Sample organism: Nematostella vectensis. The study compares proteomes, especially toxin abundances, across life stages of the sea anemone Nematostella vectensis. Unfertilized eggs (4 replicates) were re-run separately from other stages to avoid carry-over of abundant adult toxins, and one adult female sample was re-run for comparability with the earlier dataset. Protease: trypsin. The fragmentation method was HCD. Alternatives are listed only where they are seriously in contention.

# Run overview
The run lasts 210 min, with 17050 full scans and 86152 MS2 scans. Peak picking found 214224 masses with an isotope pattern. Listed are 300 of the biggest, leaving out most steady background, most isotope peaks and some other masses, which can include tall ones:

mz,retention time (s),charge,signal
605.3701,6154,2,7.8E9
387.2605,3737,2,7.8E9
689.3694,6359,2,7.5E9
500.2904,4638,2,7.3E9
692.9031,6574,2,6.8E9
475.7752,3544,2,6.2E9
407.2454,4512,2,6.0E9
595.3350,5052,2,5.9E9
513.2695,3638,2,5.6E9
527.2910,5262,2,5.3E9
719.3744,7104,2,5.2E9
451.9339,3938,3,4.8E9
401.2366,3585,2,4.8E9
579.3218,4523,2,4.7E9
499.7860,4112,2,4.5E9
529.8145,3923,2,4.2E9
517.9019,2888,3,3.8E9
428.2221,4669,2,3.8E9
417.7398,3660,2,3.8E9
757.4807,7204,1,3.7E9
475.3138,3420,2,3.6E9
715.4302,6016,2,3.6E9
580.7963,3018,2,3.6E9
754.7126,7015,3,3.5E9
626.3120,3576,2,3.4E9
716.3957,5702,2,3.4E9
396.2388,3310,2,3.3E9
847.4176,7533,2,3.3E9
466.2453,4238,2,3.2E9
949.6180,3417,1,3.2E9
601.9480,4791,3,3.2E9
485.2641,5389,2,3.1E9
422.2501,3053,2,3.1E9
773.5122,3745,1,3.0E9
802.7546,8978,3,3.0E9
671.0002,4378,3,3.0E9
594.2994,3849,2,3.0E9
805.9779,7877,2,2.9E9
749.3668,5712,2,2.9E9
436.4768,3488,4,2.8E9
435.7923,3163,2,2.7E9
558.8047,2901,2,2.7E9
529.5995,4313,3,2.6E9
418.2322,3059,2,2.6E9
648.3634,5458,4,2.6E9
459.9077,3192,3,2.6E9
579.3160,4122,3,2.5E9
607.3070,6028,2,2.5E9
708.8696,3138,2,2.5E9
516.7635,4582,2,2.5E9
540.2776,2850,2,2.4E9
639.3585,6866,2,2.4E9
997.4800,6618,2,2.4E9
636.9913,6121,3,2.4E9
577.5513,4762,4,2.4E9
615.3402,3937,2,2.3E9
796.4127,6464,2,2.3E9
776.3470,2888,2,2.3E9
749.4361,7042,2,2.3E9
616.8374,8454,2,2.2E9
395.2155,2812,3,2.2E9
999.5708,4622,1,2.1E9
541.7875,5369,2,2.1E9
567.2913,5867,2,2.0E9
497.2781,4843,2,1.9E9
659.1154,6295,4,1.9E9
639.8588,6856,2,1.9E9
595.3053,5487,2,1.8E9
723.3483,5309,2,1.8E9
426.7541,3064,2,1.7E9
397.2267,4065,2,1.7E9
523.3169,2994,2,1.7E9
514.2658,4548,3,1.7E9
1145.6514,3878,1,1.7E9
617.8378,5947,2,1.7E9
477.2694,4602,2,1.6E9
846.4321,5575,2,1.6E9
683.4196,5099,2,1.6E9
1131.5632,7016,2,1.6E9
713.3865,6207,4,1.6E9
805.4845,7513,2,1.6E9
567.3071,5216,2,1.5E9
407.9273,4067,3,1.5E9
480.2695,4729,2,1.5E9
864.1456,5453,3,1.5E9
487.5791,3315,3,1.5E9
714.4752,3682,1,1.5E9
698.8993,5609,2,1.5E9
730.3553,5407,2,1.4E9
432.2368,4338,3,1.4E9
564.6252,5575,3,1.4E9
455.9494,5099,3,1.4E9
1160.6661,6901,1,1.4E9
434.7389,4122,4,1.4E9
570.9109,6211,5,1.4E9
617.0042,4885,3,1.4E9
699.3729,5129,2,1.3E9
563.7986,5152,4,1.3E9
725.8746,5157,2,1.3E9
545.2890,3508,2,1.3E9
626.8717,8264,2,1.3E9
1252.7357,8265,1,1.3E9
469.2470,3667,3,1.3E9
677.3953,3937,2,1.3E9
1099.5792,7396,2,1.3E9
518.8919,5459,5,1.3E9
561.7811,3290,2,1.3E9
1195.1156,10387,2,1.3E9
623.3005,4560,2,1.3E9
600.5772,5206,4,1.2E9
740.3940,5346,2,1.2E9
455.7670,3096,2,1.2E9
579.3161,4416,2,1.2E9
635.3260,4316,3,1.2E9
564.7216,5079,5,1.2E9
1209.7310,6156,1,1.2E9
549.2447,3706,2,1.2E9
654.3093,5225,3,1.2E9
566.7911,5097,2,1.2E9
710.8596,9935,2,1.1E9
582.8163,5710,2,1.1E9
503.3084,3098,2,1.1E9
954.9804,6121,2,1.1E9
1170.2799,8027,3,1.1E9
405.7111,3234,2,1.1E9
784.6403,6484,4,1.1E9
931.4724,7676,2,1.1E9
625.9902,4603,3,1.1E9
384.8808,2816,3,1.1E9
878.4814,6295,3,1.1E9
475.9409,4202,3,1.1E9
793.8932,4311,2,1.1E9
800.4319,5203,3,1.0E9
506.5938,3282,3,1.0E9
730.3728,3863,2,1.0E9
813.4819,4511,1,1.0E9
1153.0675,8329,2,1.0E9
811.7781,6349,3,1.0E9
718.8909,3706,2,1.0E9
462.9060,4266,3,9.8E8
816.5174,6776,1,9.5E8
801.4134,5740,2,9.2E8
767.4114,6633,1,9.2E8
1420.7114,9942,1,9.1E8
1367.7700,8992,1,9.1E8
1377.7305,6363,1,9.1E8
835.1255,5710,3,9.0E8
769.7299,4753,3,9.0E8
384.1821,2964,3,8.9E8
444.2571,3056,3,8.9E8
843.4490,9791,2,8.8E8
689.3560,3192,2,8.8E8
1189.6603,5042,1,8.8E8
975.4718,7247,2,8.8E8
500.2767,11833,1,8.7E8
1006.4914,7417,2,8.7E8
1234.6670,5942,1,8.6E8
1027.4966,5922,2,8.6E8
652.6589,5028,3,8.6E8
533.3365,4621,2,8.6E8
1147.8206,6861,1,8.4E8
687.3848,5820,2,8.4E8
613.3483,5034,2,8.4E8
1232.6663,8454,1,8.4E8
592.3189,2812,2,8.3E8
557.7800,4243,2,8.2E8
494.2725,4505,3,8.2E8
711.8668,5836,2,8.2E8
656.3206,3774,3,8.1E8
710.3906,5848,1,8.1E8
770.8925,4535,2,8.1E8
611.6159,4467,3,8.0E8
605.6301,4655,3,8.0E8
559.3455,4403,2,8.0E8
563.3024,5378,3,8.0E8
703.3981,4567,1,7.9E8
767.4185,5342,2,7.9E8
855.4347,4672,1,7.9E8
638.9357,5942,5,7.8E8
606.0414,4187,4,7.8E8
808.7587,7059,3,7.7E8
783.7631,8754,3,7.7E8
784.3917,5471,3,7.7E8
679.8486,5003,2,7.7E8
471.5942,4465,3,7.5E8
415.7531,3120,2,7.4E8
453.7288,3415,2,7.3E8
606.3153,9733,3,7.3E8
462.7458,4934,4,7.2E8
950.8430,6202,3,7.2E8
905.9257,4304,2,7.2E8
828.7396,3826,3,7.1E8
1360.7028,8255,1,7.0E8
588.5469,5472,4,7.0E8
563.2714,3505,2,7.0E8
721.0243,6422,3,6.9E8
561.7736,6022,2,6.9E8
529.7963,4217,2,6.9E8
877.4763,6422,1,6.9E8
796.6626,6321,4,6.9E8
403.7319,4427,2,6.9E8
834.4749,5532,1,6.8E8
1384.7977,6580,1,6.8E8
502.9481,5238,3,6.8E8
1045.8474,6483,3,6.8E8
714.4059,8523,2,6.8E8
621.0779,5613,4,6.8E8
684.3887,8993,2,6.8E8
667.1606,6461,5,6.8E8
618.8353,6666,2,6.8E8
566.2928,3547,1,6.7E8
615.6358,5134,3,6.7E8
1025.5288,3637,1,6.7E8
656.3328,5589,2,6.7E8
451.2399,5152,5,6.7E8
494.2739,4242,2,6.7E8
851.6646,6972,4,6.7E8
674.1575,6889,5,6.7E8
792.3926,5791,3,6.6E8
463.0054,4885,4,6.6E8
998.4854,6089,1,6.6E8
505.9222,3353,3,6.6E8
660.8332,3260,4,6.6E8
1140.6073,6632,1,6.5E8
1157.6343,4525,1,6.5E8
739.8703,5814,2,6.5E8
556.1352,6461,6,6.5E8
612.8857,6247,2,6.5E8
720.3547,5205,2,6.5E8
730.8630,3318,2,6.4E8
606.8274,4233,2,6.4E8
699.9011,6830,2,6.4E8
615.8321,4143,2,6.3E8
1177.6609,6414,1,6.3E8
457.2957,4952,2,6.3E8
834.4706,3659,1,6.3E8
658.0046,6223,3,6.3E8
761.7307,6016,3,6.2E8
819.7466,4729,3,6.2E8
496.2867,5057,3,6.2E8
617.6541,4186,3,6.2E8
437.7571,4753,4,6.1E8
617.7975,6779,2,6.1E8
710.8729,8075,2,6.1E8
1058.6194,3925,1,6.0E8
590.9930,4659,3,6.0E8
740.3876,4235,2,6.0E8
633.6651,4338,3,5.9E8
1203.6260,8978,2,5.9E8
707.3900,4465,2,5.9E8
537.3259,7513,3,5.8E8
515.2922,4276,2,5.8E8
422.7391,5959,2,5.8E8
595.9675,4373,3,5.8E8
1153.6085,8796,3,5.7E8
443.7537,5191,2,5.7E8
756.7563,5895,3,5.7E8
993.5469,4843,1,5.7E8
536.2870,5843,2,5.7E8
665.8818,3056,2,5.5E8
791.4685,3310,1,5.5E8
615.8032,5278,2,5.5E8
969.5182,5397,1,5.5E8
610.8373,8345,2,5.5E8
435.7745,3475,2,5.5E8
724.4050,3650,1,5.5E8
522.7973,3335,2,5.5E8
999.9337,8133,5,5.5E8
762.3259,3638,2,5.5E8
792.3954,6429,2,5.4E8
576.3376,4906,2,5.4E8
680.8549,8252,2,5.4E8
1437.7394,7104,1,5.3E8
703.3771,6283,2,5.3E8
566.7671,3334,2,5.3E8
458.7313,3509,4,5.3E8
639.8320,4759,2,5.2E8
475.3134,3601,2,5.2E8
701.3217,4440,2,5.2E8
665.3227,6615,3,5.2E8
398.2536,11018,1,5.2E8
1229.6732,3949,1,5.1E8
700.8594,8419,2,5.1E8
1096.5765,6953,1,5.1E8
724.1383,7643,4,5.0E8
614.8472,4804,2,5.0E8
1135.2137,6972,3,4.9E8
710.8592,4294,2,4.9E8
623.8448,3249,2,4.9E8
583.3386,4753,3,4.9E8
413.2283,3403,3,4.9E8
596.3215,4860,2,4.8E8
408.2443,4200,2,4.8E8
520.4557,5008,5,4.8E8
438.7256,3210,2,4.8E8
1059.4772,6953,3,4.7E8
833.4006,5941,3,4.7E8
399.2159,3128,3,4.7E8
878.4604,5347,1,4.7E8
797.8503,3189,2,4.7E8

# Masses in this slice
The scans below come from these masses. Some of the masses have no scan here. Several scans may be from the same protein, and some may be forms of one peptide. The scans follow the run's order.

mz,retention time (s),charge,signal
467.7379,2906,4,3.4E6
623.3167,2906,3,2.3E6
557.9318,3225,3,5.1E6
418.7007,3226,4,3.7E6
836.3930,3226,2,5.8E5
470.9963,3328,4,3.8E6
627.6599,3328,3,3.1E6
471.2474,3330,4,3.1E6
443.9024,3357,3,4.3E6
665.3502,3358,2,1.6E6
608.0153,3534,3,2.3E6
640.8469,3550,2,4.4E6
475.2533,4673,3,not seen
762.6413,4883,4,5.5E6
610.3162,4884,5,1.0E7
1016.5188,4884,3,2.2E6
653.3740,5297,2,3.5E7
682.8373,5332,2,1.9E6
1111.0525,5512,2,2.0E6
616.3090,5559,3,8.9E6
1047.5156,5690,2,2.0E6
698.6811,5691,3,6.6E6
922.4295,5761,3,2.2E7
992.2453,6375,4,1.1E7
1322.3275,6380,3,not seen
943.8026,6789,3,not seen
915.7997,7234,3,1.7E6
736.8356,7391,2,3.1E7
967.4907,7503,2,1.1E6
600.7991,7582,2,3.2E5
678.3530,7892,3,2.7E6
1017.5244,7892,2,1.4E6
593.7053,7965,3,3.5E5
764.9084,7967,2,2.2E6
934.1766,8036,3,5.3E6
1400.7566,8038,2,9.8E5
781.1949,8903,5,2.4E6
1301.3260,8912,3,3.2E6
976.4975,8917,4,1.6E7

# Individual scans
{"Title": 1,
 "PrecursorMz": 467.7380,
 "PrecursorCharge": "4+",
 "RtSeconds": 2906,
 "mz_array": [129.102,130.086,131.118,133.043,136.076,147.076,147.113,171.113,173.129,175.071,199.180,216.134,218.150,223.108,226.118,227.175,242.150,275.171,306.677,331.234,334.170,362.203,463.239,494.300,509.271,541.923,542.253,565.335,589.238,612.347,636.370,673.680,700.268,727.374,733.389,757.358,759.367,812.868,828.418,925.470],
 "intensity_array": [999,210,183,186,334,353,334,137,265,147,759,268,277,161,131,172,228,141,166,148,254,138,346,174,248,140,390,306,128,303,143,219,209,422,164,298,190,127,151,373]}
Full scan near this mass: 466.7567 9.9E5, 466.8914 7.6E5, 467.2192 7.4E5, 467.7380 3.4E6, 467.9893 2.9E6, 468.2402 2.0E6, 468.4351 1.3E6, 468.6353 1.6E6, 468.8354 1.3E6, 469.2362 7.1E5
Marked peaks:
m/z 129.102: y1-H2O
m/z 130.086: y1-NH3
m/z 133.043: imm. C(cam)
m/z 147.113: y1
m/z 199.180: a2
m/z 227.175: b2
m/z 306.677: y5++
m/z 463.239: y8++
m/z 612.347: y5
m/z 727.374: y6
m/z 757.358: y13++
m/z 812.868: y14-NH3++
m/z 828.418: y7
m/z 925.470: y8
Rank 1: ILQAC(+57.02)DKNPTDSHQLK
Confidence in the match: 0.90
From: Coatomer subunit alpha (NEMVEDRAFT_v1g187173, A7S9A4)

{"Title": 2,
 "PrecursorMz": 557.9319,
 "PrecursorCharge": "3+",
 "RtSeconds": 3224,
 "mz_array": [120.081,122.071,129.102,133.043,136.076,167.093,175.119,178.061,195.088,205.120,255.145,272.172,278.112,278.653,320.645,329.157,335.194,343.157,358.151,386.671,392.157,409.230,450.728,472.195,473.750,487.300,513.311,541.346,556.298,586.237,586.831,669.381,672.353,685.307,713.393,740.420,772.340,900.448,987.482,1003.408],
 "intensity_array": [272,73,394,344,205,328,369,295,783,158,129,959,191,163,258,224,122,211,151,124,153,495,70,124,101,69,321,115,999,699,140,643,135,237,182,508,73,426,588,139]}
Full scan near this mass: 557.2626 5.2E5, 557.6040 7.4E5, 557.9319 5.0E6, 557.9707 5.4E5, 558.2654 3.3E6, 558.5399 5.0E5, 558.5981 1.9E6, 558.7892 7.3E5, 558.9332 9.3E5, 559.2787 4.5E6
Marked peaks:
m/z 120.081: imm. F
m/z 133.043: imm. C(cam)
m/z 136.076: imm. Y
m/z 167.093: a2
m/z 175.119: y1
m/z 195.088: b2
m/z 205.120: y3++
m/z 255.145: y2-NH3
m/z 272.172: y2
m/z 278.112: internal-YN
m/z 278.653: y4++
m/z 335.194: y5++
m/z 343.157: b6++
m/z 358.151: b3
m/z 386.671: b7++
m/z 392.157: internal-YNN
m/z 409.230: y3
m/z 450.728: y7++
m/z 472.195: b4
m/z 556.298: y4
m/z 586.237: b5
m/z 669.381: y5
m/z 685.307: b6
m/z 740.420: y6
m/z 772.340: b7
m/z 900.448: y7
m/z 987.482: y8
m/z 1003.408: b9
Rank 1: GHYNNVSC(+57.02)ALFHPR
Confidence in the match: 0.99
From: Coatomer subunit alpha (NEMVEDRAFT_v1g187173, A7S9A4)

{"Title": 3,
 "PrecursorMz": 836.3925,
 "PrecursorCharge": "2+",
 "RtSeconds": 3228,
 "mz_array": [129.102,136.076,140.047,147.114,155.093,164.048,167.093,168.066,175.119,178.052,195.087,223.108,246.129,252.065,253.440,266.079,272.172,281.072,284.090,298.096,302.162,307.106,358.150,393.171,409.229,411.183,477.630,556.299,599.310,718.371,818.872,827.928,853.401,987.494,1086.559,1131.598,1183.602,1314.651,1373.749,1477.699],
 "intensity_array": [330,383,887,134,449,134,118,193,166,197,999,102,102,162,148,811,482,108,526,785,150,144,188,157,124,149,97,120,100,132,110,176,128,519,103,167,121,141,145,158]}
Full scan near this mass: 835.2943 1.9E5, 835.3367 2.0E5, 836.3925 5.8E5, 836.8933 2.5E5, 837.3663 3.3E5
The same neutral mass as scan 2, in a different charge state and at about the same time. Recurring here: scan 2's b2, b3, y1, y2, y3, y4 and y8.
Marked peaks:
m/z 136.076: imm. Y
m/z 167.093: a2
m/z 175.119: y1
m/z 195.087: b2
m/z 272.172: y2
m/z 358.150: b3
m/z 409.229: y3
m/z 556.299: y4
m/z 987.494: y8
m/z 1086.559: y9
m/z 1314.651: y11
m/z 1477.699: y12
Rank 1: GHYNNVSC(+57.02)ALFHPR
Confidence in the match: 0.99
From: Coatomer subunit alpha (NEMVEDRAFT_v1g187173, A7S9A4)

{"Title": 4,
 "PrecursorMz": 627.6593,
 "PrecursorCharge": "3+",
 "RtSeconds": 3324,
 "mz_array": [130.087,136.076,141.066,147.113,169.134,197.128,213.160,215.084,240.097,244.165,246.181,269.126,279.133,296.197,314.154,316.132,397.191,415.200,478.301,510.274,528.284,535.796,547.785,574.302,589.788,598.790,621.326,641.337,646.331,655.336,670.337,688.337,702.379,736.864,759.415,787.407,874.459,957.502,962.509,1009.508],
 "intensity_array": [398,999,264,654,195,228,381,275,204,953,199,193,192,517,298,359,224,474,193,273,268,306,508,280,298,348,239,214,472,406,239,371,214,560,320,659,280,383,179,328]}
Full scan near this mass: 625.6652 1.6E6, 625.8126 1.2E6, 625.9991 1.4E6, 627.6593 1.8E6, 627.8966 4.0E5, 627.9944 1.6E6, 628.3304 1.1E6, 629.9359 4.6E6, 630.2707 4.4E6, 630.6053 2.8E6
Marked peaks:
m/z 130.087: y1-NH3
m/z 136.076: imm. Y
m/z 147.113: y1
m/z 246.181: y2
m/z 269.126: b2-NH3
m/z 547.785: y9++
m/z 589.788: b11-H2O++
m/z 598.790: b11++
m/z 646.331: b12-H2O++
m/z 655.336: b12++
m/z 670.337: b6-H2O
m/z 688.337: b6
m/z 736.864: b13++
m/z 759.415: a7
m/z 787.407: b7
m/z 957.502: y8
Rank 1: ERPAYAVHGNTLYYVK
Confidence in the match: 0.99
From: Coatomer subunit alpha (NEMVEDRAFT_v1g187173, A7S9A4)

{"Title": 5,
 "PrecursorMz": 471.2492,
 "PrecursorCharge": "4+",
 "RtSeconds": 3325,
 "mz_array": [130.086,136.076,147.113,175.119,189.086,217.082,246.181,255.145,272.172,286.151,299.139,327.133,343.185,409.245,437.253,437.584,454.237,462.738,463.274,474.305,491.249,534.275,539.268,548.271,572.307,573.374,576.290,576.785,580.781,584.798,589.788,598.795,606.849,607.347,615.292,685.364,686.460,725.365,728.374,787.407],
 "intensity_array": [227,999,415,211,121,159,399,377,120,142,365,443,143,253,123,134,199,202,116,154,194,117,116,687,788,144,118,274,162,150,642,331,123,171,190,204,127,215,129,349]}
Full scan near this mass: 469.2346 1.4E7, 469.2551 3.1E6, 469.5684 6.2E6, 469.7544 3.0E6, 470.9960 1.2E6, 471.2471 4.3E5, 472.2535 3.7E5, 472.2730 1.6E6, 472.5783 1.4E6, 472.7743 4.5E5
Marked peaks:
m/z 130.086: y1-NH3
m/z 136.076: imm. Y
m/z 147.113: y1
m/z 246.181: y2
m/z 286.151: b2
m/z 299.139: internal-YY-CO
m/z 327.133: internal-YY
m/z 409.245: y3
m/z 454.237: b4
m/z 462.738: b8++
m/z 491.249: b9++
m/z 539.268: b10-H2O++
m/z 548.271: b10++
m/z 572.307: y4
m/z 589.788: b11-H2O++
m/z 598.795: b11++
m/z 787.407: b7
Rank 1: ERPAYAVHGNTLYYVK picked at isotope +1
Confidence in the match: 0.99
From: Coatomer subunit alpha (NEMVEDRAFT_v1g187173, A7S9A4)

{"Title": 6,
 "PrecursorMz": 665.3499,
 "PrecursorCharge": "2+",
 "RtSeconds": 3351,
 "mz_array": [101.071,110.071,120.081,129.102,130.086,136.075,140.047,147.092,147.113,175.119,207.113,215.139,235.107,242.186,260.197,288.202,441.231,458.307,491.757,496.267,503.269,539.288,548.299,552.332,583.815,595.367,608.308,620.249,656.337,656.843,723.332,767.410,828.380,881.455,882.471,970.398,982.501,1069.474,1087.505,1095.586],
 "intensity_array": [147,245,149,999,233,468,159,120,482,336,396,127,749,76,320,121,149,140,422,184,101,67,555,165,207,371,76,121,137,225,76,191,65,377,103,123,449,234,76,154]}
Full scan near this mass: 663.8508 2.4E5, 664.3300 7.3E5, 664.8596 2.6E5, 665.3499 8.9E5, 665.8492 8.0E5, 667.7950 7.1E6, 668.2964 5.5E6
Marked peaks:
m/z 110.071: imm. H
m/z 136.075: imm. Y
m/z 175.119: y1
m/z 207.113: a2
m/z 215.139: internal-LT
m/z 235.107: b2
m/z 288.202: y2
m/z 441.231: y8++
m/z 458.307: y4
m/z 491.757: y9++
m/z 539.288: y10-H2O++
m/z 548.299: y10++
m/z 583.815: y11++
m/z 595.367: y5
m/z 656.337: precursor-H2O++
m/z 767.410: y7
m/z 881.455: y8
m/z 982.501: y9
m/z 1095.586: y10
Rank 1: YALTNGDHGIIR
Confidence in the match: 0.99
From: Coatomer subunit alpha (NEMVEDRAFT_v1g187173, A7S9A4)

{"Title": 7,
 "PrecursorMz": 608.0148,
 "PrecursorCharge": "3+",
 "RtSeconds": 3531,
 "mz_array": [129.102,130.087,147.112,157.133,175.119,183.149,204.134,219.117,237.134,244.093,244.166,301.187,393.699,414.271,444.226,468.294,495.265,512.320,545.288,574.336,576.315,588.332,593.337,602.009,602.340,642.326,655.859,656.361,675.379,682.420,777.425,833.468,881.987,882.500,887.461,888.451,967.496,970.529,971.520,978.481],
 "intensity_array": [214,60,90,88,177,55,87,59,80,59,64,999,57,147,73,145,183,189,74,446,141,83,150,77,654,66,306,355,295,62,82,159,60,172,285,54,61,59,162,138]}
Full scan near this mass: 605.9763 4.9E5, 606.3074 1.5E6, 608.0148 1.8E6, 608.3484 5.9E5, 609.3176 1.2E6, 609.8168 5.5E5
Marked peaks:
m/z 175.119: y1
m/z 444.226: y8++
m/z 468.294: b8++
m/z 512.320: b4
m/z 574.336: b10++
m/z 576.315: y5
m/z 602.009: precursor-H2O+++
m/z 602.340: precursor-NH3+++
m/z 655.859: y12++
m/z 656.361: y12++ M+1
m/z 675.379: y6
m/z 682.420: b6
m/z 833.468: y15++
m/z 887.461: y8
Rank 1: RLLELGPRPDVATQTR
Confidence in the match: 0.90
From: Coatomer subunit alpha (NEMVEDRAFT_v1g187173, A7S9A4)

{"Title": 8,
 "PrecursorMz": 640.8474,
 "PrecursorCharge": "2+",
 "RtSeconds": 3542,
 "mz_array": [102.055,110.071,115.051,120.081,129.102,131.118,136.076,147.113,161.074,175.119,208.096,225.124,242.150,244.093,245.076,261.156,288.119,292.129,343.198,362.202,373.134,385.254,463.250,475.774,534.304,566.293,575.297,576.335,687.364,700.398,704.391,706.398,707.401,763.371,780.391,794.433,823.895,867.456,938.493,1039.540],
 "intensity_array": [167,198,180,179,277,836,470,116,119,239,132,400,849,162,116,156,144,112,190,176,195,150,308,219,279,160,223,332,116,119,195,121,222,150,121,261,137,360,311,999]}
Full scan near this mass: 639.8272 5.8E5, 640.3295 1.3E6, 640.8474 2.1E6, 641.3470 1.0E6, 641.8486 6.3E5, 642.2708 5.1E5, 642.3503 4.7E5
Marked peaks:
m/z 115.051: internal-GG
m/z 129.102: y1-H2O
m/z 136.076: imm. Y
m/z 147.113: y1
m/z 225.124: b2-NH3
m/z 242.150: b2
m/z 261.156: y3
m/z 292.129: internal-YQ
m/z 343.198: b3
m/z 362.202: y4
m/z 463.250: y5
m/z 575.297: y11-H2O++
m/z 576.335: y6
m/z 687.364: y7-NH3
m/z 704.391: y7
m/z 867.456: y8
m/z 938.493: y9
m/z 1039.540: y10
Rank 1: LQTAYQLTTGGK
Confidence in the match: 0.99
From: Coatomer subunit alpha (NEMVEDRAFT_v1g187173, A7S9A4)

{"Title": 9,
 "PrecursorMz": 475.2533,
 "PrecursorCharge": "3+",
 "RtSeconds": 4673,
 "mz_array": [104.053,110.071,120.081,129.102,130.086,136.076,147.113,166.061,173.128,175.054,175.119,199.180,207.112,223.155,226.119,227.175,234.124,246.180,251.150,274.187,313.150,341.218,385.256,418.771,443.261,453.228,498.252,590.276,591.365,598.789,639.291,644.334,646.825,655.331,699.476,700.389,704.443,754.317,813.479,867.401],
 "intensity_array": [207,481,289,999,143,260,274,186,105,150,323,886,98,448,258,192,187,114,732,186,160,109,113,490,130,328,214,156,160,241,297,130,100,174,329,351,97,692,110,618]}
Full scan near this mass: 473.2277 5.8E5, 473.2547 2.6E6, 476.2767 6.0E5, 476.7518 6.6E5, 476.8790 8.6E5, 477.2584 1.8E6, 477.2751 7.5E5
Marked peaks:
m/z 104.053: imm. M
m/z 120.081: imm. F
m/z 175.119: y1
m/z 199.180: a2
m/z 227.175: b2
m/z 443.261: internal-LSNK
m/z 453.228: y3
m/z 498.252: y8++
m/z 590.276: y10-NH3++
m/z 598.789: y10++
m/z 639.291: y5
m/z 655.331: y11++
m/z 754.317: y6
m/z 867.401: y7
Rank 1: ILSNKLDADMFR picked at isotope +1
Confidence in the match: 0.99
From: RNA-polymerase II-associated protein 3-like C-terminal domain-containing protein (NEMVEDRAFT_v1g248100, A7SYL2)

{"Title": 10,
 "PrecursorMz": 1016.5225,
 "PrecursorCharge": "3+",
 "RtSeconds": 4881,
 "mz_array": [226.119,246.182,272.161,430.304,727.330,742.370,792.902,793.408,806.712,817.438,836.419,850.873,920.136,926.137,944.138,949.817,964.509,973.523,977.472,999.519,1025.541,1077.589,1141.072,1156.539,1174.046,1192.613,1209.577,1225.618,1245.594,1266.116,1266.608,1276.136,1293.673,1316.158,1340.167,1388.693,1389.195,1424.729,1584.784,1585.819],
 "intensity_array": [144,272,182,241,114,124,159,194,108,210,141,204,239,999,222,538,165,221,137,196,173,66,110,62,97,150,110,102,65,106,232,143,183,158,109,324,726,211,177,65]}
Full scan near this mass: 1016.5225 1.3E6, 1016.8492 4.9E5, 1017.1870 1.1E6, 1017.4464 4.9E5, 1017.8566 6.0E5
Marked peaks:
m/z 226.119: internal-APG
m/z 246.182: y2
m/z 272.161: b3
m/z 430.304: y4
m/z 792.902: y15++
m/z 793.408: y15++ M+1
m/z 817.438: y8
m/z 836.419: y16++
m/z 926.137: y27+++
m/z 949.817: y28+++
m/z 964.509: y9
m/z 977.472: b20-NH3++
m/z 1025.541: y19++
m/z 1077.589: y10
m/z 1192.613: y11
m/z 1225.618: y23++
m/z 1276.136: y24++
m/z 1293.673: y12
m/z 1340.167: y26++
m/z 1388.693: y27++
m/z 1389.195: y27++ M+1
m/z 1584.784: y15
Rank 1: TVAPGATGLDDHLKSPGHTDLFGQSDAIVK
Confidence in the match: 0.90
From: Coatomer subunit alpha (NEMVEDRAFT_v1g187173, A7S9A4)

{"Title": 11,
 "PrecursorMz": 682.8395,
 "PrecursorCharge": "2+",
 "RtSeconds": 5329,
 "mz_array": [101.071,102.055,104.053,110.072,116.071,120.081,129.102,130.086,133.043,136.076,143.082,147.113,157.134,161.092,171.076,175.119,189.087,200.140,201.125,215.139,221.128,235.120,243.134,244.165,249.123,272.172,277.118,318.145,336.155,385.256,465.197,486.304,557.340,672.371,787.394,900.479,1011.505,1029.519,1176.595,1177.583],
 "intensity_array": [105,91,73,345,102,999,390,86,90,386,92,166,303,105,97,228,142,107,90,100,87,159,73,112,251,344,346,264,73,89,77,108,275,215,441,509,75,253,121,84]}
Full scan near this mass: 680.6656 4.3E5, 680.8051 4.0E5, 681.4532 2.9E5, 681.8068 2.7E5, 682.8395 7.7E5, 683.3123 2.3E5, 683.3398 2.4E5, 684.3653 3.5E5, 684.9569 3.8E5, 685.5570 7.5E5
Marked peaks:
m/z 102.055: imm. E
m/z 120.081: imm. F
m/z 161.092: a2
m/z 171.076: b2-H2O
m/z 175.119: y1
m/z 189.087: b2
m/z 215.139: internal-TL
m/z 221.128: internal-TF-CO
m/z 243.134: internal-EL
m/z 249.123: internal-TF
m/z 272.172: y2
m/z 277.118: internal-FE
m/z 318.145: b3-H2O
m/z 336.155: b3
m/z 385.256: y3
m/z 465.197: b4
m/z 486.304: y4
m/z 557.340: y5
m/z 672.371: y6
m/z 787.394: y7
m/z 900.479: y8
m/z 1011.505: y9-H2O
m/z 1029.519: y9
m/z 1176.595: y10
Rank 1: STFELDDATLPR
Confidence in the match: 0.99
From: Coatomer subunit alpha (NEMVEDRAFT_v1g187173, A7S9A4)

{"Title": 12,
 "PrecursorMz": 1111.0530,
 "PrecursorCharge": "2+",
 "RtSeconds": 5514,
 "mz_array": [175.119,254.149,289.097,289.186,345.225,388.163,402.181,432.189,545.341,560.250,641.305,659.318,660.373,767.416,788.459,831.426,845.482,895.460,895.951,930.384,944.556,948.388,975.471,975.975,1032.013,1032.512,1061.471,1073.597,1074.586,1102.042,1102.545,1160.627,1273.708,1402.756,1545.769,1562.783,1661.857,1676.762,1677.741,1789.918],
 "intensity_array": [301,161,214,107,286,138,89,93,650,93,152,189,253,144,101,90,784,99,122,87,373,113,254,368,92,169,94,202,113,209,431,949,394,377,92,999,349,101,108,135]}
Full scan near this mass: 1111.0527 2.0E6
Marked peaks:
m/z 175.119: y1
m/z 254.149: b3-H2O
m/z 289.097: internal-C(+57.02)Q
m/z 345.225: y3
m/z 388.163: internal-C(+57.02)QV
m/z 402.181: internal-LC(+57.02)Q
m/z 432.189: b4
m/z 545.341: y5
m/z 560.250: b5
m/z 641.305: b6-H2O
m/z 659.318: b6
m/z 660.373: y6
m/z 788.459: y7
m/z 831.426: y15++
m/z 845.482: y8
m/z 895.460: y16++
m/z 930.384: b8-H2O
m/z 944.556: y9
m/z 948.388: b8
m/z 975.471: y17++
m/z 975.975: y17++ M+1
m/z 1032.013: y18++
m/z 1032.512: y18++ M+1
m/z 1061.471: b9
m/z 1073.597: y10
m/z 1102.042: precursor-H2O++
m/z 1102.545: precursor-NH3++
m/z 1160.627: y11
m/z 1273.708: y12
m/z 1402.756: y13
m/z 1545.769: y14-NH3
m/z 1562.783: y14
m/z 1661.857: y15
m/z 1676.762: b15
m/z 1789.918: y16
Rank 1: GTLC(+57.02)QVC(+57.02)EISEVGKDSIGLR
Confidence in the match: 0.99
From: Coatomer subunit alpha (NEMVEDRAFT_v1g187173, A7S9A4)

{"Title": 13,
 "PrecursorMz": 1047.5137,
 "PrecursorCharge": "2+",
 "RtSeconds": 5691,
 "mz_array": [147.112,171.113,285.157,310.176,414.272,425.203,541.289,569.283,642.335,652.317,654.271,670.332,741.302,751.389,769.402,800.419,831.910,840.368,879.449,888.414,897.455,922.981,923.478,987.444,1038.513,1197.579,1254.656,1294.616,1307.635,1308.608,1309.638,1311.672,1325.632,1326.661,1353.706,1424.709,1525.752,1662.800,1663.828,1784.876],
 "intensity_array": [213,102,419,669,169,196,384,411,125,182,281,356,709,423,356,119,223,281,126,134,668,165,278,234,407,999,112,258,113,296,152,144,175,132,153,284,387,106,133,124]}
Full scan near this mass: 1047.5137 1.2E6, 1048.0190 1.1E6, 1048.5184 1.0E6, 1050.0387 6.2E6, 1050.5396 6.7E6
Marked peaks:
m/z 147.112: y1
m/z 171.113: b2
m/z 285.157: b3
m/z 310.176: y2
m/z 425.203: y3
m/z 541.289: a5
m/z 569.283: b5
m/z 642.335: a6
m/z 652.317: b6-H2O
m/z 654.271: y6
m/z 670.332: b6
m/z 741.302: y7
m/z 751.389: b7-H2O
m/z 769.402: b7
m/z 831.910: y15++
m/z 840.368: y8
m/z 879.449: b8-H2O
m/z 897.455: b8
m/z 987.444: y9
m/z 1038.513: precursor-H2O++
m/z 1197.579: y11
m/z 1254.656: b11
m/z 1307.635: y12-H2O
m/z 1308.608: y12-NH3
m/z 1325.632: y12
m/z 1353.706: b12
m/z 1424.709: y13
m/z 1525.752: y14
m/z 1662.800: y15
m/z 1784.876: b17
Rank 1: GINFHTVQPLFVSGGDDYK
Confidence in the match: 0.99
From: Coatomer subunit alpha (NEMVEDRAFT_v1g187173, A7S9A4)

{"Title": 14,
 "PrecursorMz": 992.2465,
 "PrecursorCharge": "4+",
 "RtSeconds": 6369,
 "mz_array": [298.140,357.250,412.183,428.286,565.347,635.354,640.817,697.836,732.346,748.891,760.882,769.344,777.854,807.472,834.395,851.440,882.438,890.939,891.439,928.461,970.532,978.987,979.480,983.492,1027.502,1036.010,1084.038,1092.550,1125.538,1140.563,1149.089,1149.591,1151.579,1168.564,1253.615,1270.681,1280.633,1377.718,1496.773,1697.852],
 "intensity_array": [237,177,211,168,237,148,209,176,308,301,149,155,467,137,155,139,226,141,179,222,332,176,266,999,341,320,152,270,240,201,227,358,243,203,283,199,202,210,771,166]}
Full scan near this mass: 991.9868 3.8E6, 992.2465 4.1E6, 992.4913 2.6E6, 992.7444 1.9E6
Marked peaks:
m/z 298.140: internal-PAE
m/z 357.250: y3
m/z 412.183: internal-NPAE
m/z 428.286: y4
m/z 565.347: y5
m/z 635.354: b6
m/z 640.817: b12++
m/z 697.836: b13++
m/z 748.891: y13++
m/z 769.344: b14-NH3++
m/z 777.854: b14++
m/z 807.472: y7
m/z 834.395: b15++
m/z 851.440: b8-H2O
m/z 890.939: b16++
m/z 891.439: b16++ M+1
m/z 928.461: y17++
m/z 970.532: y8
m/z 978.987: y18++
m/z 979.480: y18++ M+1
m/z 983.492: b9
m/z 1027.502: y19-NH3++
m/z 1036.010: y19++
m/z 1084.038: y20-NH3++
m/z 1092.550: y20++
m/z 1125.538: b21-NH3++
m/z 1149.089: y21++
m/z 1149.591: y21++ M+1
m/z 1151.579: b11
m/z 1168.564: b22-H2O++
m/z 1270.681: y11
m/z 1280.633: b12
m/z 1496.773: y13
m/z 1697.852: y15
Rank 1: TPVHSLSFNPAENC(+57.02)ILLNTSASNPENSVYELHAIPK picked at isotope +2
Confidence in the match: 0.99
From: Coatomer subunit alpha (NEMVEDRAFT_v1g187173, A7S9A4)

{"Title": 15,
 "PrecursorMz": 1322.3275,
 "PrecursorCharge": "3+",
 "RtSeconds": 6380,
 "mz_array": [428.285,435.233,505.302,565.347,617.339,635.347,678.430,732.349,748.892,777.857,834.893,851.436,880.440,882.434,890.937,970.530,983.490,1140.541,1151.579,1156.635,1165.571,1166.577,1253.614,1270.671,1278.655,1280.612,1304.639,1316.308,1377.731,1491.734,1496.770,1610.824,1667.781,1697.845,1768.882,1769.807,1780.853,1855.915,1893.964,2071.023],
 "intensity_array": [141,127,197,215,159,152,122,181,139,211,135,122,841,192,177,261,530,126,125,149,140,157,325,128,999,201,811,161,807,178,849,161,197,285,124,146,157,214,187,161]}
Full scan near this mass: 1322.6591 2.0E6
Marked peaks:
m/z 428.285: y4
m/z 435.233: b4
m/z 565.347: y5
m/z 617.339: b6-H2O
m/z 635.347: b6
m/z 678.430: y6
m/z 748.892: y13++
m/z 777.857: b14++
m/z 851.436: b8-H2O
m/z 882.434: b16-NH3++
m/z 890.937: b16++
m/z 970.530: y8
m/z 983.490: b9
m/z 1151.579: b11
m/z 1156.635: y10
m/z 1270.671: y11
m/z 1280.612: b12
m/z 1316.308: precursor-NH3+++
m/z 1496.770: y13
m/z 1610.824: y14
m/z 1667.781: b15
m/z 1697.845: y15
m/z 1768.882: y16
m/z 1780.853: b16
m/z 1855.915: y17
m/z 1893.964: b17
m/z 2071.023: y19
Rank 1: TPVHSLSFNPAENC(+57.02)ILLNTSASNPENSVYELHAIPK picked at isotope +1
Confidence in the match: 0.95
Not ruled out: TPVHSLSFNPAENC(+57.02)ILLN(+0.98)TSASNPENSVYELHAIPK (prob. 0.05)
From: Coatomer subunit alpha (NEMVEDRAFT_v1g187173, A7S9A4)

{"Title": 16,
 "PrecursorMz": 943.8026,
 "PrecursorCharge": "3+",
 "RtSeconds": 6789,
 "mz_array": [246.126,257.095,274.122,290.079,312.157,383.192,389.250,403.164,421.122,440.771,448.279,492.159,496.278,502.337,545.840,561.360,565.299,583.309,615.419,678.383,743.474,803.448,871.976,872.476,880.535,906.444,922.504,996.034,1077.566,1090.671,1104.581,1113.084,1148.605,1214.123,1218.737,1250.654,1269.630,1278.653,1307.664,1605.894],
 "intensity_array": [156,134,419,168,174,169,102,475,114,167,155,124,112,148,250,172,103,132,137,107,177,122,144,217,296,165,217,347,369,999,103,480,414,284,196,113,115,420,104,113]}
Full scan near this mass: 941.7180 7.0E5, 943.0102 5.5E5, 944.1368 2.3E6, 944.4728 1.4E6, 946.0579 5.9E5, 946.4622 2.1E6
Marked peaks:
m/z 246.126: a2
m/z 274.122: b2
m/z 290.079: internal-C(+57.02)E
m/z 389.250: y3
m/z 403.164: b3
m/z 421.122: internal-C(+57.02)EM
m/z 440.771: y7++
m/z 492.159: internal-C(+57.02)EMA
m/z 502.337: y4
m/z 545.840: y9++
m/z 615.419: y5
m/z 743.474: y6
m/z 803.448: y13++
m/z 871.976: y14++
m/z 872.476: y14++ M+1
m/z 880.535: y7
m/z 922.504: y15++
m/z 996.034: y16++
m/z 1077.566: y17++
m/z 1090.671: y9
m/z 1104.581: y18-NH3++
m/z 1113.084: y18++
m/z 1148.605: y19++
m/z 1214.123: y20++
m/z 1218.737: y10
m/z 1269.630: y21-H2O++
m/z 1278.653: y21++
m/z 1605.894: y13
Rank 1: LC(+57.02)EMAAYFTHC(+57.02)NLQPIHQILTLR
Confidence in the match: 0.99
From: Coatomer subunit alpha (NEMVEDRAFT_v1g187173, A7S9A4)

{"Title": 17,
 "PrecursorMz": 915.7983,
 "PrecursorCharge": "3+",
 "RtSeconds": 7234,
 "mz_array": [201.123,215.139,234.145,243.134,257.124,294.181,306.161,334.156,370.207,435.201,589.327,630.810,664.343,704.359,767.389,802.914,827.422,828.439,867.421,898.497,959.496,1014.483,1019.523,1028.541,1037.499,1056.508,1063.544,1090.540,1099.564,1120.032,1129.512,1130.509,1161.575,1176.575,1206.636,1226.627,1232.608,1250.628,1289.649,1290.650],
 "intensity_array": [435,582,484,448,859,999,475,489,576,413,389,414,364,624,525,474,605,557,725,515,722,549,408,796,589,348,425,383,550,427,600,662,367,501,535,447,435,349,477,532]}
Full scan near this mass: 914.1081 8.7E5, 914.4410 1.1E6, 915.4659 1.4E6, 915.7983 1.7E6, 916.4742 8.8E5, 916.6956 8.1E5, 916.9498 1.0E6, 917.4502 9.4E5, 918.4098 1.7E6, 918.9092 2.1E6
Marked peaks:
m/z 294.181: y2
m/z 306.161: a2
m/z 334.156: b2
m/z 435.201: b3
m/z 827.422: b7
m/z 828.439: b15++
m/z 1019.523: y19-H2O++
m/z 1090.540: y10
m/z 1099.564: y21++
m/z 1161.575: y11
m/z 1206.636: y23++
m/z 1226.627: b23++
m/z 1232.608: y12
m/z 1290.650: y24-H2O++
Rank 1: FWTIAAHPTLN(+0.98)LFAAGHDSGMIVFK
Confidence in the match: 0.80
From: Coatomer subunit alpha (NEMVEDRAFT_v1g187173, A7S9A4), if the peptide is right

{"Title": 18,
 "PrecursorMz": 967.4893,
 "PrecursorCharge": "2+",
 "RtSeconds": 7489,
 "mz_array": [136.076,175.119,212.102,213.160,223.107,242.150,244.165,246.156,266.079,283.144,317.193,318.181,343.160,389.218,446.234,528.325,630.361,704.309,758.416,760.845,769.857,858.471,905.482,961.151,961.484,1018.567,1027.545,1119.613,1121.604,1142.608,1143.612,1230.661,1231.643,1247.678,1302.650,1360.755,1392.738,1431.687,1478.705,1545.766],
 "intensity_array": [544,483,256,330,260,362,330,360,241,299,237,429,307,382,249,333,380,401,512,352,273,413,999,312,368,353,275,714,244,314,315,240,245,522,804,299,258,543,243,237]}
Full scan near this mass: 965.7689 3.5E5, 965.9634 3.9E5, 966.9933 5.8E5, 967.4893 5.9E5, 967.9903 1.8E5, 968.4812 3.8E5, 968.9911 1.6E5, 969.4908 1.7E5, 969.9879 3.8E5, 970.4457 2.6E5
Marked peaks:
m/z 175.119: y1
m/z 242.150: internal-GLA
m/z 246.156: y2
m/z 317.193: y3
m/z 318.181: b3
m/z 389.218: b4
m/z 446.234: y4
m/z 630.361: y6
m/z 858.471: y8
m/z 1142.608: y11
m/z 1143.612: y11 M+1
m/z 1302.650: y12
m/z 1431.687: y13
Rank 1: FGLALEC(+57.02)GNIEVALEAAR picked at isotope +1
Confidence in the match: 0.90
From: Coatomer subunit alpha (NEMVEDRAFT_v1g187173, A7S9A4)

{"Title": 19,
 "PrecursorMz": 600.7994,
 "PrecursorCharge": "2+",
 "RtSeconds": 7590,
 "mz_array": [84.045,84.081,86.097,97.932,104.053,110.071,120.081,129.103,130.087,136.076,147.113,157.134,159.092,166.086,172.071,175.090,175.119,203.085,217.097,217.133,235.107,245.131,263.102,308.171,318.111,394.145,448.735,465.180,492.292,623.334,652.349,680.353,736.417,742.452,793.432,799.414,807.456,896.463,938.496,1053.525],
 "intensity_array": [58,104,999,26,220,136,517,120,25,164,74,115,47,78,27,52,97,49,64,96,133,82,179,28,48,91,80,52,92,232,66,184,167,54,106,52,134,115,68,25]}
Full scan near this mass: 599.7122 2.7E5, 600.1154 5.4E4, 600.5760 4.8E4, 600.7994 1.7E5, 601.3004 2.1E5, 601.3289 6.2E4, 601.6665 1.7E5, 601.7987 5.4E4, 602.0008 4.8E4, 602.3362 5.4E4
Marked peaks:
m/z 86.097: imm. L/I
m/z 104.053: imm. M
m/z 120.081: imm. F
m/z 175.090: internal-MA-CO
m/z 175.119: y1
m/z 203.085: internal-MA
m/z 235.107: a2
m/z 245.131: internal-IM
m/z 263.102: b2
m/z 318.111: internal-DMA
m/z 394.145: b3
m/z 465.180: b4
m/z 492.292: y4
m/z 623.334: y5
m/z 736.417: y6
m/z 807.456: y7
m/z 938.496: y8
m/z 1053.525: y9
Rank 1: FDMAIMFLGR
Confidence in the match: 0.99
From: RNA-polymerase II-associated protein 3-like C-terminal domain-containing protein (NEMVEDRAFT_v1g248100, A7SYL2)

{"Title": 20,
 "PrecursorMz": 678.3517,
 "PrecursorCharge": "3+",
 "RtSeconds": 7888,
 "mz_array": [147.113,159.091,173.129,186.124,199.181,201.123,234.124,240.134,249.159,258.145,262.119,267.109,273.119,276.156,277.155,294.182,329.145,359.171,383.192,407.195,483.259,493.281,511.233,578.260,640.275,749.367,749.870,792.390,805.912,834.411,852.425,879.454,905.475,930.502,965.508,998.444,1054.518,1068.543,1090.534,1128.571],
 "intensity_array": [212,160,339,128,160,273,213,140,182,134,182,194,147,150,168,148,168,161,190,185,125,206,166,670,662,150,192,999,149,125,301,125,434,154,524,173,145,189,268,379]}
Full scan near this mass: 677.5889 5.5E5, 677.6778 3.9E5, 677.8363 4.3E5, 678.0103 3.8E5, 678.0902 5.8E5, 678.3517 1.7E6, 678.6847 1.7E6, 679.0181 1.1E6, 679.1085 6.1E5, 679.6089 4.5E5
Marked peaks:
m/z 147.113: y1
m/z 173.129: internal-LS-CO
m/z 201.123: internal-LS
m/z 234.124: a2
m/z 249.159: internal-LY-CO
m/z 258.145: y2-H2O
m/z 262.119: b2
m/z 273.119: internal-TGN
m/z 276.156: y2
m/z 277.155: internal-LY
m/z 407.195: y3
m/z 483.259: b8++
m/z 578.260: y5
m/z 792.390: y7
m/z 834.411: b7-H2O
m/z 852.425: b7
m/z 879.454: b15++
m/z 905.475: y8
m/z 965.508: b8
m/z 1068.543: y9
m/z 1128.571: b9
Rank 1: NFDKLSFLYLITGNMEK
Confidence in the match: 0.99
From: Coatomer subunit alpha (NEMVEDRAFT_v1g187173, A7S9A4)
Probably mixed in: HELMEPFNVLWEKEGEFVAQFK [z=4] - b2 267.109, y2 294.182, b4 511.233, b5 640.275, b8 998.444, y9 1054.518

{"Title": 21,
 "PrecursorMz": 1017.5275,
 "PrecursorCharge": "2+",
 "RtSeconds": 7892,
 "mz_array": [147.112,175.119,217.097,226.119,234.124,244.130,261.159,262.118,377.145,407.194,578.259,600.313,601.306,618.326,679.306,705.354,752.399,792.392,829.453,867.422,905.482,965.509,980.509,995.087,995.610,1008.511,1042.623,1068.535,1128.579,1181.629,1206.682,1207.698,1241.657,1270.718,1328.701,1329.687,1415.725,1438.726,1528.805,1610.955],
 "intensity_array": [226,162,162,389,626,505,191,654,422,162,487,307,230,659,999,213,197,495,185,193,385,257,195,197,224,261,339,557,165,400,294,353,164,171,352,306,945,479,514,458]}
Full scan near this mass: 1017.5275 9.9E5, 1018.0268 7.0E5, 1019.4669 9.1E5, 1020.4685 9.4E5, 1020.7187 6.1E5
Marked peaks:
m/z 147.112: y1
m/z 234.124: a2
m/z 244.130: internal-DK
m/z 261.159: internal-FL
m/z 262.118: b2
m/z 377.145: b3
m/z 407.194: y3
m/z 578.259: y5
m/z 600.313: b5-H2O
m/z 601.306: b5-NH3
m/z 618.326: b5
m/z 679.306: y6
m/z 705.354: b6
m/z 792.392: y7
m/z 905.482: y8
m/z 965.509: b8
m/z 1008.511: precursor-NH3++
m/z 1068.535: y9
m/z 1128.579: b9
m/z 1181.629: y10
m/z 1241.657: b10
m/z 1328.701: y11
m/z 1415.725: y12
m/z 1528.805: y13
Rank 1: NFDKLSFLYLITGNMEK picked at isotope +1
Confidence in the match: 0.99
From: Coatomer subunit alpha (NEMVEDRAFT_v1g187173, A7S9A4)

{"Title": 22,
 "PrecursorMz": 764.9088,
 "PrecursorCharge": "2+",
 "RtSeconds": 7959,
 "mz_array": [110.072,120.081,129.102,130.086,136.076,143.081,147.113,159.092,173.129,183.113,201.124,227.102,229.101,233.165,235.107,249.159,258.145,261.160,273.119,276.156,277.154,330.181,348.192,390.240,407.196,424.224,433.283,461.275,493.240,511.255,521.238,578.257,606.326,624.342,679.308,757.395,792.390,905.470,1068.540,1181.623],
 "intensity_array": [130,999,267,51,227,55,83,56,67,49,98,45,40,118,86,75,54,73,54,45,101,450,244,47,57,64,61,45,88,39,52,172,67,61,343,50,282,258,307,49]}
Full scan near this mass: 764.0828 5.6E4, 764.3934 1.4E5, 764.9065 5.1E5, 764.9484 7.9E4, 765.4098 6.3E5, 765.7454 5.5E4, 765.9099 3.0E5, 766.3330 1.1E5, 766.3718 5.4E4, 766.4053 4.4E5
Compared with scan 20, this peptide measures about 504.23 Da lighter. Recurring here: that scan's y1, y2, y3, y5, y7, y8 and y9. Moved by the same mass: that scan's b7 to 348.192 (b3 here), b8 to 461.275 (b4 here), b9 to 624.342 (b5 here).
Marked peaks:
m/z 120.081: imm. F
m/z 129.102: y1-H2O
m/z 130.086: y1-NH3
m/z 136.076: imm. Y
m/z 147.113: y1
m/z 173.129: a2
m/z 183.113: b2-H2O
m/z 201.124: b2
m/z 233.165: internal-FL-CO
m/z 235.107: internal-SF
m/z 249.159: internal-LY-CO
m/z 258.145: y2-H2O
m/z 261.160: internal-FL
m/z 273.119: internal-TGN
m/z 276.156: y2
m/z 277.154: internal-LY
m/z 330.181: b3-H2O
m/z 348.192: b3
m/z 390.240: internal-LYL
m/z 407.196: y3
m/z 424.224: internal-FLY
m/z 433.283: a4
m/z 461.275: b4
m/z 511.255: internal-SFLY
m/z 521.238: y4
m/z 578.257: y5
m/z 606.326: b5-H2O
m/z 624.342: b5
m/z 679.308: y6
m/z 792.390: y7
m/z 905.470: y8
m/z 1068.540: y9
m/z 1181.623: y10
Rank 1: LSFLYLITGNMEK
Confidence in the match: 0.99
From: Coatomer subunit alpha (NEMVEDRAFT_v1g187173, A7S9A4)

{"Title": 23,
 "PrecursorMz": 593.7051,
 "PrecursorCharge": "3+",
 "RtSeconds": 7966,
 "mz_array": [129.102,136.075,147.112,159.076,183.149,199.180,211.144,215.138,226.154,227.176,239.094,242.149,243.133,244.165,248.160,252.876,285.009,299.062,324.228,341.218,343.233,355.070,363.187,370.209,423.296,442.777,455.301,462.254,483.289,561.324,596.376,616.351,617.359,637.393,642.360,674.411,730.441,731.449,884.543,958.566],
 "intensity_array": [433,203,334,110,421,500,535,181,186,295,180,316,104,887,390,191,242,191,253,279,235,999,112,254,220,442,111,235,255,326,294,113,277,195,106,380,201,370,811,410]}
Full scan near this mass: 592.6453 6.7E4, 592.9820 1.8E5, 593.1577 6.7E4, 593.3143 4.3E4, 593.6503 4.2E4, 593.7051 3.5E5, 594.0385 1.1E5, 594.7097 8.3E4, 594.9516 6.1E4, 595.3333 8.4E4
Marked peaks:
m/z 129.102: y1-H2O
m/z 147.112: y1
m/z 242.149: b2
m/z 248.160: y2
m/z 324.228: internal-PLI
m/z 363.187: y3
m/z 370.209: b3
m/z 423.296: internal-VPLI
m/z 442.777: y8++
m/z 462.254: y4
m/z 483.289: b4
m/z 561.324: y5
m/z 596.376: b5
m/z 637.393: internal-PLIVVD
m/z 674.411: y6
m/z 884.543: y8
Rank 1: LQQILLSVPLIVVDTK
Confidence in the match: 0.99
From: Coatomer subunit alpha (NEMVEDRAFT_v1g187173, A7S9A4)

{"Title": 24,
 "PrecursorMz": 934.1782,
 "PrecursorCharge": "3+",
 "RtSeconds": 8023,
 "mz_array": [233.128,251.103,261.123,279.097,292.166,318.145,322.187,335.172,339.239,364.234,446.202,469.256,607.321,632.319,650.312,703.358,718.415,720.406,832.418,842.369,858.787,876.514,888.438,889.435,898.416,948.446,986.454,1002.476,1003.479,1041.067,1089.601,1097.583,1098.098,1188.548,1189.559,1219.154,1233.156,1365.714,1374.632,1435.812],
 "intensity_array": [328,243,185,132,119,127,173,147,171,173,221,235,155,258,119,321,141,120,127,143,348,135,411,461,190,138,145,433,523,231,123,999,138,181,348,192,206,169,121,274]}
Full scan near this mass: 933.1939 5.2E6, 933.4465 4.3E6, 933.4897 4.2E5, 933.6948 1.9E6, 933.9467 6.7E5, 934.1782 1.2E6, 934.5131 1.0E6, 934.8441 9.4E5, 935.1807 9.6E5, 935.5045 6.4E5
Marked peaks:
m/z 339.239: internal-PLK
m/z 364.234: b3
m/z 607.321: b5
m/z 718.415: y12++
m/z 720.406: b6
m/z 858.787: y22+++
m/z 1041.067: y18++
m/z 1089.601: b10
m/z 1097.583: y9
m/z 1219.154: y21++
m/z 1365.714: b12
m/z 1435.812: y12
Rank 1: LLHDQIGVVNFEPLKPLFMLAYSR
Confidence in the match: 0.90
From: Coatomer subunit alpha (NEMVEDRAFT_v1g187173, A7S9A4)

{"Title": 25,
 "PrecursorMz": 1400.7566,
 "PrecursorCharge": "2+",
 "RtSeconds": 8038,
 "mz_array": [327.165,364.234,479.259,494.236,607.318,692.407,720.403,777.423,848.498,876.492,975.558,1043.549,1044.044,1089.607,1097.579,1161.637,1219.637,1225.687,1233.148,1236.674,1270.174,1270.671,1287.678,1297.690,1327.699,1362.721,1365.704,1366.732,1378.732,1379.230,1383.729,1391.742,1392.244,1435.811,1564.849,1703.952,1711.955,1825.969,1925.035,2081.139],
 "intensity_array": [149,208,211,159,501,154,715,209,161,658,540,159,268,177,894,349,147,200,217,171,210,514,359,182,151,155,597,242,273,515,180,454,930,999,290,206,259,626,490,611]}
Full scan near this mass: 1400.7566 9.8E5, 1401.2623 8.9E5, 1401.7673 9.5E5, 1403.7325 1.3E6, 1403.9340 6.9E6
Same neutral mass as scan 24, at another charge and at about the same time. Shared peaks include that scan's b3, b5, b6, b10, b12, y9 and y12.
Marked peaks:
m/z 364.234: b3
m/z 479.259: b4
m/z 494.236: internal-LHDQ
m/z 607.318: b5
m/z 692.407: a6
m/z 720.403: b6
m/z 777.423: b7
m/z 848.498: a8
m/z 876.492: b8
m/z 975.558: b9
m/z 1089.607: b10
m/z 1097.579: y9
m/z 1161.637: y20++
m/z 1219.637: b11-NH3
m/z 1225.687: y10
m/z 1236.674: b11
m/z 1270.174: b22++
m/z 1270.671: b22++ M+1
m/z 1287.678: y22++
m/z 1365.704: b12
m/z 1391.742: precursor-H2O++
m/z 1392.244: precursor-NH3++
m/z 1435.811: y12
m/z 1564.849: y13
m/z 1703.952: b15
m/z 1825.969: y15
m/z 1925.035: y16
m/z 2081.139: y18
Rank 1: LLHDQIGVVNFEPLKPLFMLAYSR
Confidence in the match: 0.90
From: Coatomer subunit alpha (NEMVEDRAFT_v1g187173, A7S9A4)

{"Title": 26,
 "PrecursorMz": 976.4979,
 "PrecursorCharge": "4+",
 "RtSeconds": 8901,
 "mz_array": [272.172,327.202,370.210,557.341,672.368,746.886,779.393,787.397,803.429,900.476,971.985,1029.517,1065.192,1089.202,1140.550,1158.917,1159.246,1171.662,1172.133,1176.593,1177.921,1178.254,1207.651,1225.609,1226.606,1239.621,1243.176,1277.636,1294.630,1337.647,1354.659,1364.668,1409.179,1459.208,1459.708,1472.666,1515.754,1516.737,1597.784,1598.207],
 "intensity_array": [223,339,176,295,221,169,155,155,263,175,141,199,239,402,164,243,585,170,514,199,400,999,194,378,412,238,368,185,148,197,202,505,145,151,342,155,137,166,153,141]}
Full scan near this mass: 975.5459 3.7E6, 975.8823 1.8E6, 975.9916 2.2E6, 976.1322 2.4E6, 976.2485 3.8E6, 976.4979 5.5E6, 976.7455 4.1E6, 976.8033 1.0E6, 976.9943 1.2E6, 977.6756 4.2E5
Marked peaks:
m/z 272.172: y2
m/z 370.210: b4
m/z 557.341: y5
m/z 672.368: y6
m/z 746.886: y13++
m/z 787.397: y7
m/z 803.429: y14++
m/z 900.476: y8
m/z 1029.517: y9
m/z 1065.192: y29+++
m/z 1140.550: y20++
m/z 1158.917: y32+++
m/z 1159.246: y32+++ M+1
m/z 1176.593: y10
m/z 1177.921: y33+++
m/z 1178.254: y33+++ M+1
m/z 1225.609: y22++
m/z 1239.621: y35+++
m/z 1277.636: y11
m/z 1337.647: y24++
m/z 1364.668: y12
m/z 1459.208: y27++
m/z 1459.708: y27++ M+1
m/z 1515.754: y28++
Rank 1: ALGQGPLAYLTAASHGLTEEAEDIKSTFELDDATLPR picked at isotope +2
Confidence in the match: 0.99
From: Coatomer subunit alpha (NEMVEDRAFT_v1g187173, A7S9A4)

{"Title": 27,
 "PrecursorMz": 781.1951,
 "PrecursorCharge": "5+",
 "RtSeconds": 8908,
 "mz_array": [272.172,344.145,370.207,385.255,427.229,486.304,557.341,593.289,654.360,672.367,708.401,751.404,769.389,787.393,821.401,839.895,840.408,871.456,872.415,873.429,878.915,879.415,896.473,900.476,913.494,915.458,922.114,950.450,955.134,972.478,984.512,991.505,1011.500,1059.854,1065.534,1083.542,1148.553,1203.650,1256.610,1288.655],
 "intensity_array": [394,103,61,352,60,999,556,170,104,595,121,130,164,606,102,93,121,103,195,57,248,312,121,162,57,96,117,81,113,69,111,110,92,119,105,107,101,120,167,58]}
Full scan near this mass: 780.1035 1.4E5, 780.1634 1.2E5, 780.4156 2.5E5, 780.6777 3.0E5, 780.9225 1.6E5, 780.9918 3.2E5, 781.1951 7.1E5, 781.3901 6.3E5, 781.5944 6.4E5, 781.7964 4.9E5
Marked peaks:
m/z 272.172: y2
m/z 344.145: internal-LDD
m/z 370.207: b4
m/z 385.255: y3
m/z 427.229: b5
m/z 486.304: y4
m/z 557.341: y5
m/z 654.360: y6-H2O
m/z 672.367: y6
m/z 708.401: b8
m/z 769.389: y7-H2O
m/z 787.393: y7
m/z 871.456: b9
m/z 900.476: y8
m/z 1011.500: y9-H2O
m/z 1148.553: b23++
Rank 1: ALGQGPLAYLTAASHGLTEEAEDIKSTFELDDATLPR picked at isotope +1
Confidence in the match: 0.90
From: Coatomer subunit alpha (NEMVEDRAFT_v1g187173, A7S9A4)

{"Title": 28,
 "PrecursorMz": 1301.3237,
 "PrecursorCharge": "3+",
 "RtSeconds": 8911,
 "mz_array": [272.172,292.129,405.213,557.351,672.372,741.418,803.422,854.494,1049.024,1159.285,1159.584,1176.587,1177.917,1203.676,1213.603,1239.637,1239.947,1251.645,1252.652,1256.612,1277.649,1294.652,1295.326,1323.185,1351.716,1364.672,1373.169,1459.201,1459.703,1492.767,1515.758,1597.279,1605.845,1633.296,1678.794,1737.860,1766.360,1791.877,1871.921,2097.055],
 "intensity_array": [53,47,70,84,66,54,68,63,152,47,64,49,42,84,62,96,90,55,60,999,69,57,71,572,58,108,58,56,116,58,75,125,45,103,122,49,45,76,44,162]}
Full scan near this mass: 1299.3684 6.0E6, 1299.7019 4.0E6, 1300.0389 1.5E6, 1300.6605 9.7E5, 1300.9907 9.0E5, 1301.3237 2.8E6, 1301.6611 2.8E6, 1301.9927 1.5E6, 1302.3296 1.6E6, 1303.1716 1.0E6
Marked peaks:
m/z 272.172: y2
m/z 557.351: y5
m/z 672.372: y6
m/z 803.422: y14++
m/z 1159.584: y10-NH3
m/z 1176.587: y10
m/z 1277.649: y11
m/z 1295.326: precursor-NH3+++
m/z 1364.672: y12
m/z 1373.169: y25++
m/z 1459.201: y27++
m/z 1459.703: y27++ M+1
m/z 1492.767: y13
m/z 1515.758: y28++
m/z 1597.279: y29++
m/z 1605.845: y14
m/z 1737.860: y32++
m/z 1766.360: y33++
Rank 1: ALGQGPLAYLTAASHGLTEEAEDIKSTFELDDATLPR picked at isotope +1
Confidence in the match: 0.90
From: Coatomer subunit alpha (NEMVEDRAFT_v1g187173, A7S9A4)

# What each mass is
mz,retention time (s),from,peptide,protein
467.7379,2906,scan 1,ILQAC(+57.02)DKNPTDSHQLK,Coatomer subunit alpha (A7S9A4)
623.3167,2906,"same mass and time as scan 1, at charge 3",ILQAC(+57.02)DKNPTDSHQLK,Coatomer subunit alpha (A7S9A4)
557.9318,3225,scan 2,GHYNNVSC(+57.02)ALFHPR,Coatomer subunit alpha (A7S9A4)
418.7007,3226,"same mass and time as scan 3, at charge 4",GHYNNVSC(+57.02)ALFHPR,Coatomer subunit alpha (A7S9A4)
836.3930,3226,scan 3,GHYNNVSC(+57.02)ALFHPR,Coatomer subunit alpha (A7S9A4)
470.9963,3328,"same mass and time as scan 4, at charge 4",ERPAYAVHGNTLYYVK,Coatomer subunit alpha (A7S9A4)
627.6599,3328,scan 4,ERPAYAVHGNTLYYVK,Coatomer subunit alpha (A7S9A4)
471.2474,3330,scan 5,ERPAYAVHGNTLYYVK picked at isotope +1,Coatomer subunit alpha (A7S9A4)
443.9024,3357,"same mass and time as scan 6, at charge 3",YALTNGDHGIIR,Coatomer subunit alpha (A7S9A4)
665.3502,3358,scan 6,YALTNGDHGIIR,Coatomer subunit alpha (A7S9A4)
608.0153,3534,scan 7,RLLELGPRPDVATQTR,Coatomer subunit alpha (A7S9A4)
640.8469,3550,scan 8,LQTAYQLTTGGK,Coatomer subunit alpha (A7S9A4)
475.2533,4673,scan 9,ILSNKLDADMFR picked at isotope +1,RNA-polymerase II-associated protein 3-like C-terminal domain-containing protein (A7SYL2)
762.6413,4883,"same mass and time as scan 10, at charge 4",TVAPGATGLDDHLKSPGHTDLFGQSDAIVK,Coatomer subunit alpha (A7S9A4)
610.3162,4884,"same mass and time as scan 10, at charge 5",TVAPGATGLDDHLKSPGHTDLFGQSDAIVK,Coatomer subunit alpha (A7S9A4)
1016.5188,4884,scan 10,TVAPGATGLDDHLKSPGHTDLFGQSDAIVK,Coatomer subunit alpha (A7S9A4)
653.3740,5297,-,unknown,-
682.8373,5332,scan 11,STFELDDATLPR,Coatomer subunit alpha (A7S9A4)
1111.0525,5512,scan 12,GTLC(+57.02)QVC(+57.02)EISEVGKDSIGLR,Coatomer subunit alpha (A7S9A4)
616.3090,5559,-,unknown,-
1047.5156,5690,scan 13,GINFHTVQPLFVSGGDDYK,Coatomer subunit alpha (A7S9A4)
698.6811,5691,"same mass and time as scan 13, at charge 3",GINFHTVQPLFVSGGDDYK,Coatomer subunit alpha (A7S9A4)
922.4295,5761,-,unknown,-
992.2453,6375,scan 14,TPVHSLSFNPAENC(+57.02)ILLNTSASNPENSVYELHAIPK picked at isotope +2,Coatomer subunit alpha (A7S9A4)
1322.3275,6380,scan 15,TPVHSLSFNPAENC(+57.02)ILLNTSASNPENSVYELHAIPK picked at isotope +1,Coatomer subunit alpha (A7S9A4)
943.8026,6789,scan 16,LC(+57.02)EMAAYFTHC(+57.02)NLQPIHQILTLR,Coatomer subunit alpha (A7S9A4)
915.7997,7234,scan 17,FWTIAAHPTLN(+0.98)LFAAGHDSGMIVFK (uncertain),"Coatomer subunit alpha (A7S9A4), if the peptide is right"
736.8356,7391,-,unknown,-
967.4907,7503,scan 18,FGLALEC(+57.02)GNIEVALEAAR picked at isotope +1,Coatomer subunit alpha (A7S9A4)
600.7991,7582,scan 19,FDMAIMFLGR,RNA-polymerase II-associated protein 3-like C-terminal domain-containing protein (A7SYL2)
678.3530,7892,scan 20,NFDKLSFLYLITGNMEK,Coatomer subunit alpha (A7S9A4)
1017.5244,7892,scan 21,NFDKLSFLYLITGNMEK picked at isotope +1,Coatomer subunit alpha (A7S9A4)
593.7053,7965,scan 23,LQQILLSVPLIVVDTK,Coatomer subunit alpha (A7S9A4)
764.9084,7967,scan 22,LSFLYLITGNMEK,Coatomer subunit alpha (A7S9A4)
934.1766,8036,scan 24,LLHDQIGVVNFEPLKPLFMLAYSR,Coatomer subunit alpha (A7S9A4)
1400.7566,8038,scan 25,LLHDQIGVVNFEPLKPLFMLAYSR,Coatomer subunit alpha (A7S9A4)
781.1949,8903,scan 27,ALGQGPLAYLTAASHGLTEEAEDIKSTFELDDATLPR picked at isotope +1,Coatomer subunit alpha (A7S9A4)
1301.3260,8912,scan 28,ALGQGPLAYLTAASHGLTEEAEDIKSTFELDDATLPR picked at isotope +1,Coatomer subunit alpha (A7S9A4)
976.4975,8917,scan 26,ALGQGPLAYLTAASHGLTEEAEDIKSTFELDDATLPR picked at isotope +2,Coatomer subunit alpha (A7S9A4)

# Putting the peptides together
- Scans 1, 2, 3, 4, 5, 6, 7, 8, 10, 11, 12, 13, 14, 15, 16, 18, 20, 21, 22, 23, 24, 25, 26, 27 and 28: 18 peptides of Coatomer subunit alpha (NEMVEDRAFT_v1g187173, A7S9A4). These scans cover residues 56-74, 171-200, 249-262, 324-339, 366-401, 554-565, 652-669, 702-718, 754-790, 942-965, 1010-1021, 1029-1044, 1084-1106, 1127-1142, 1144-1159 and 1198-1217 of its 1224 residues. Scan 17 may belong here too.
- Scans 9 and 19: 2 peptides of RNA-polymerase II-associated protein 3-like C-terminal domain-containing protein (NEMVEDRAFT_v1g248100, A7SYL2). These scans cover residues 1001-1012 and 1044-1053 of its 1090 residues.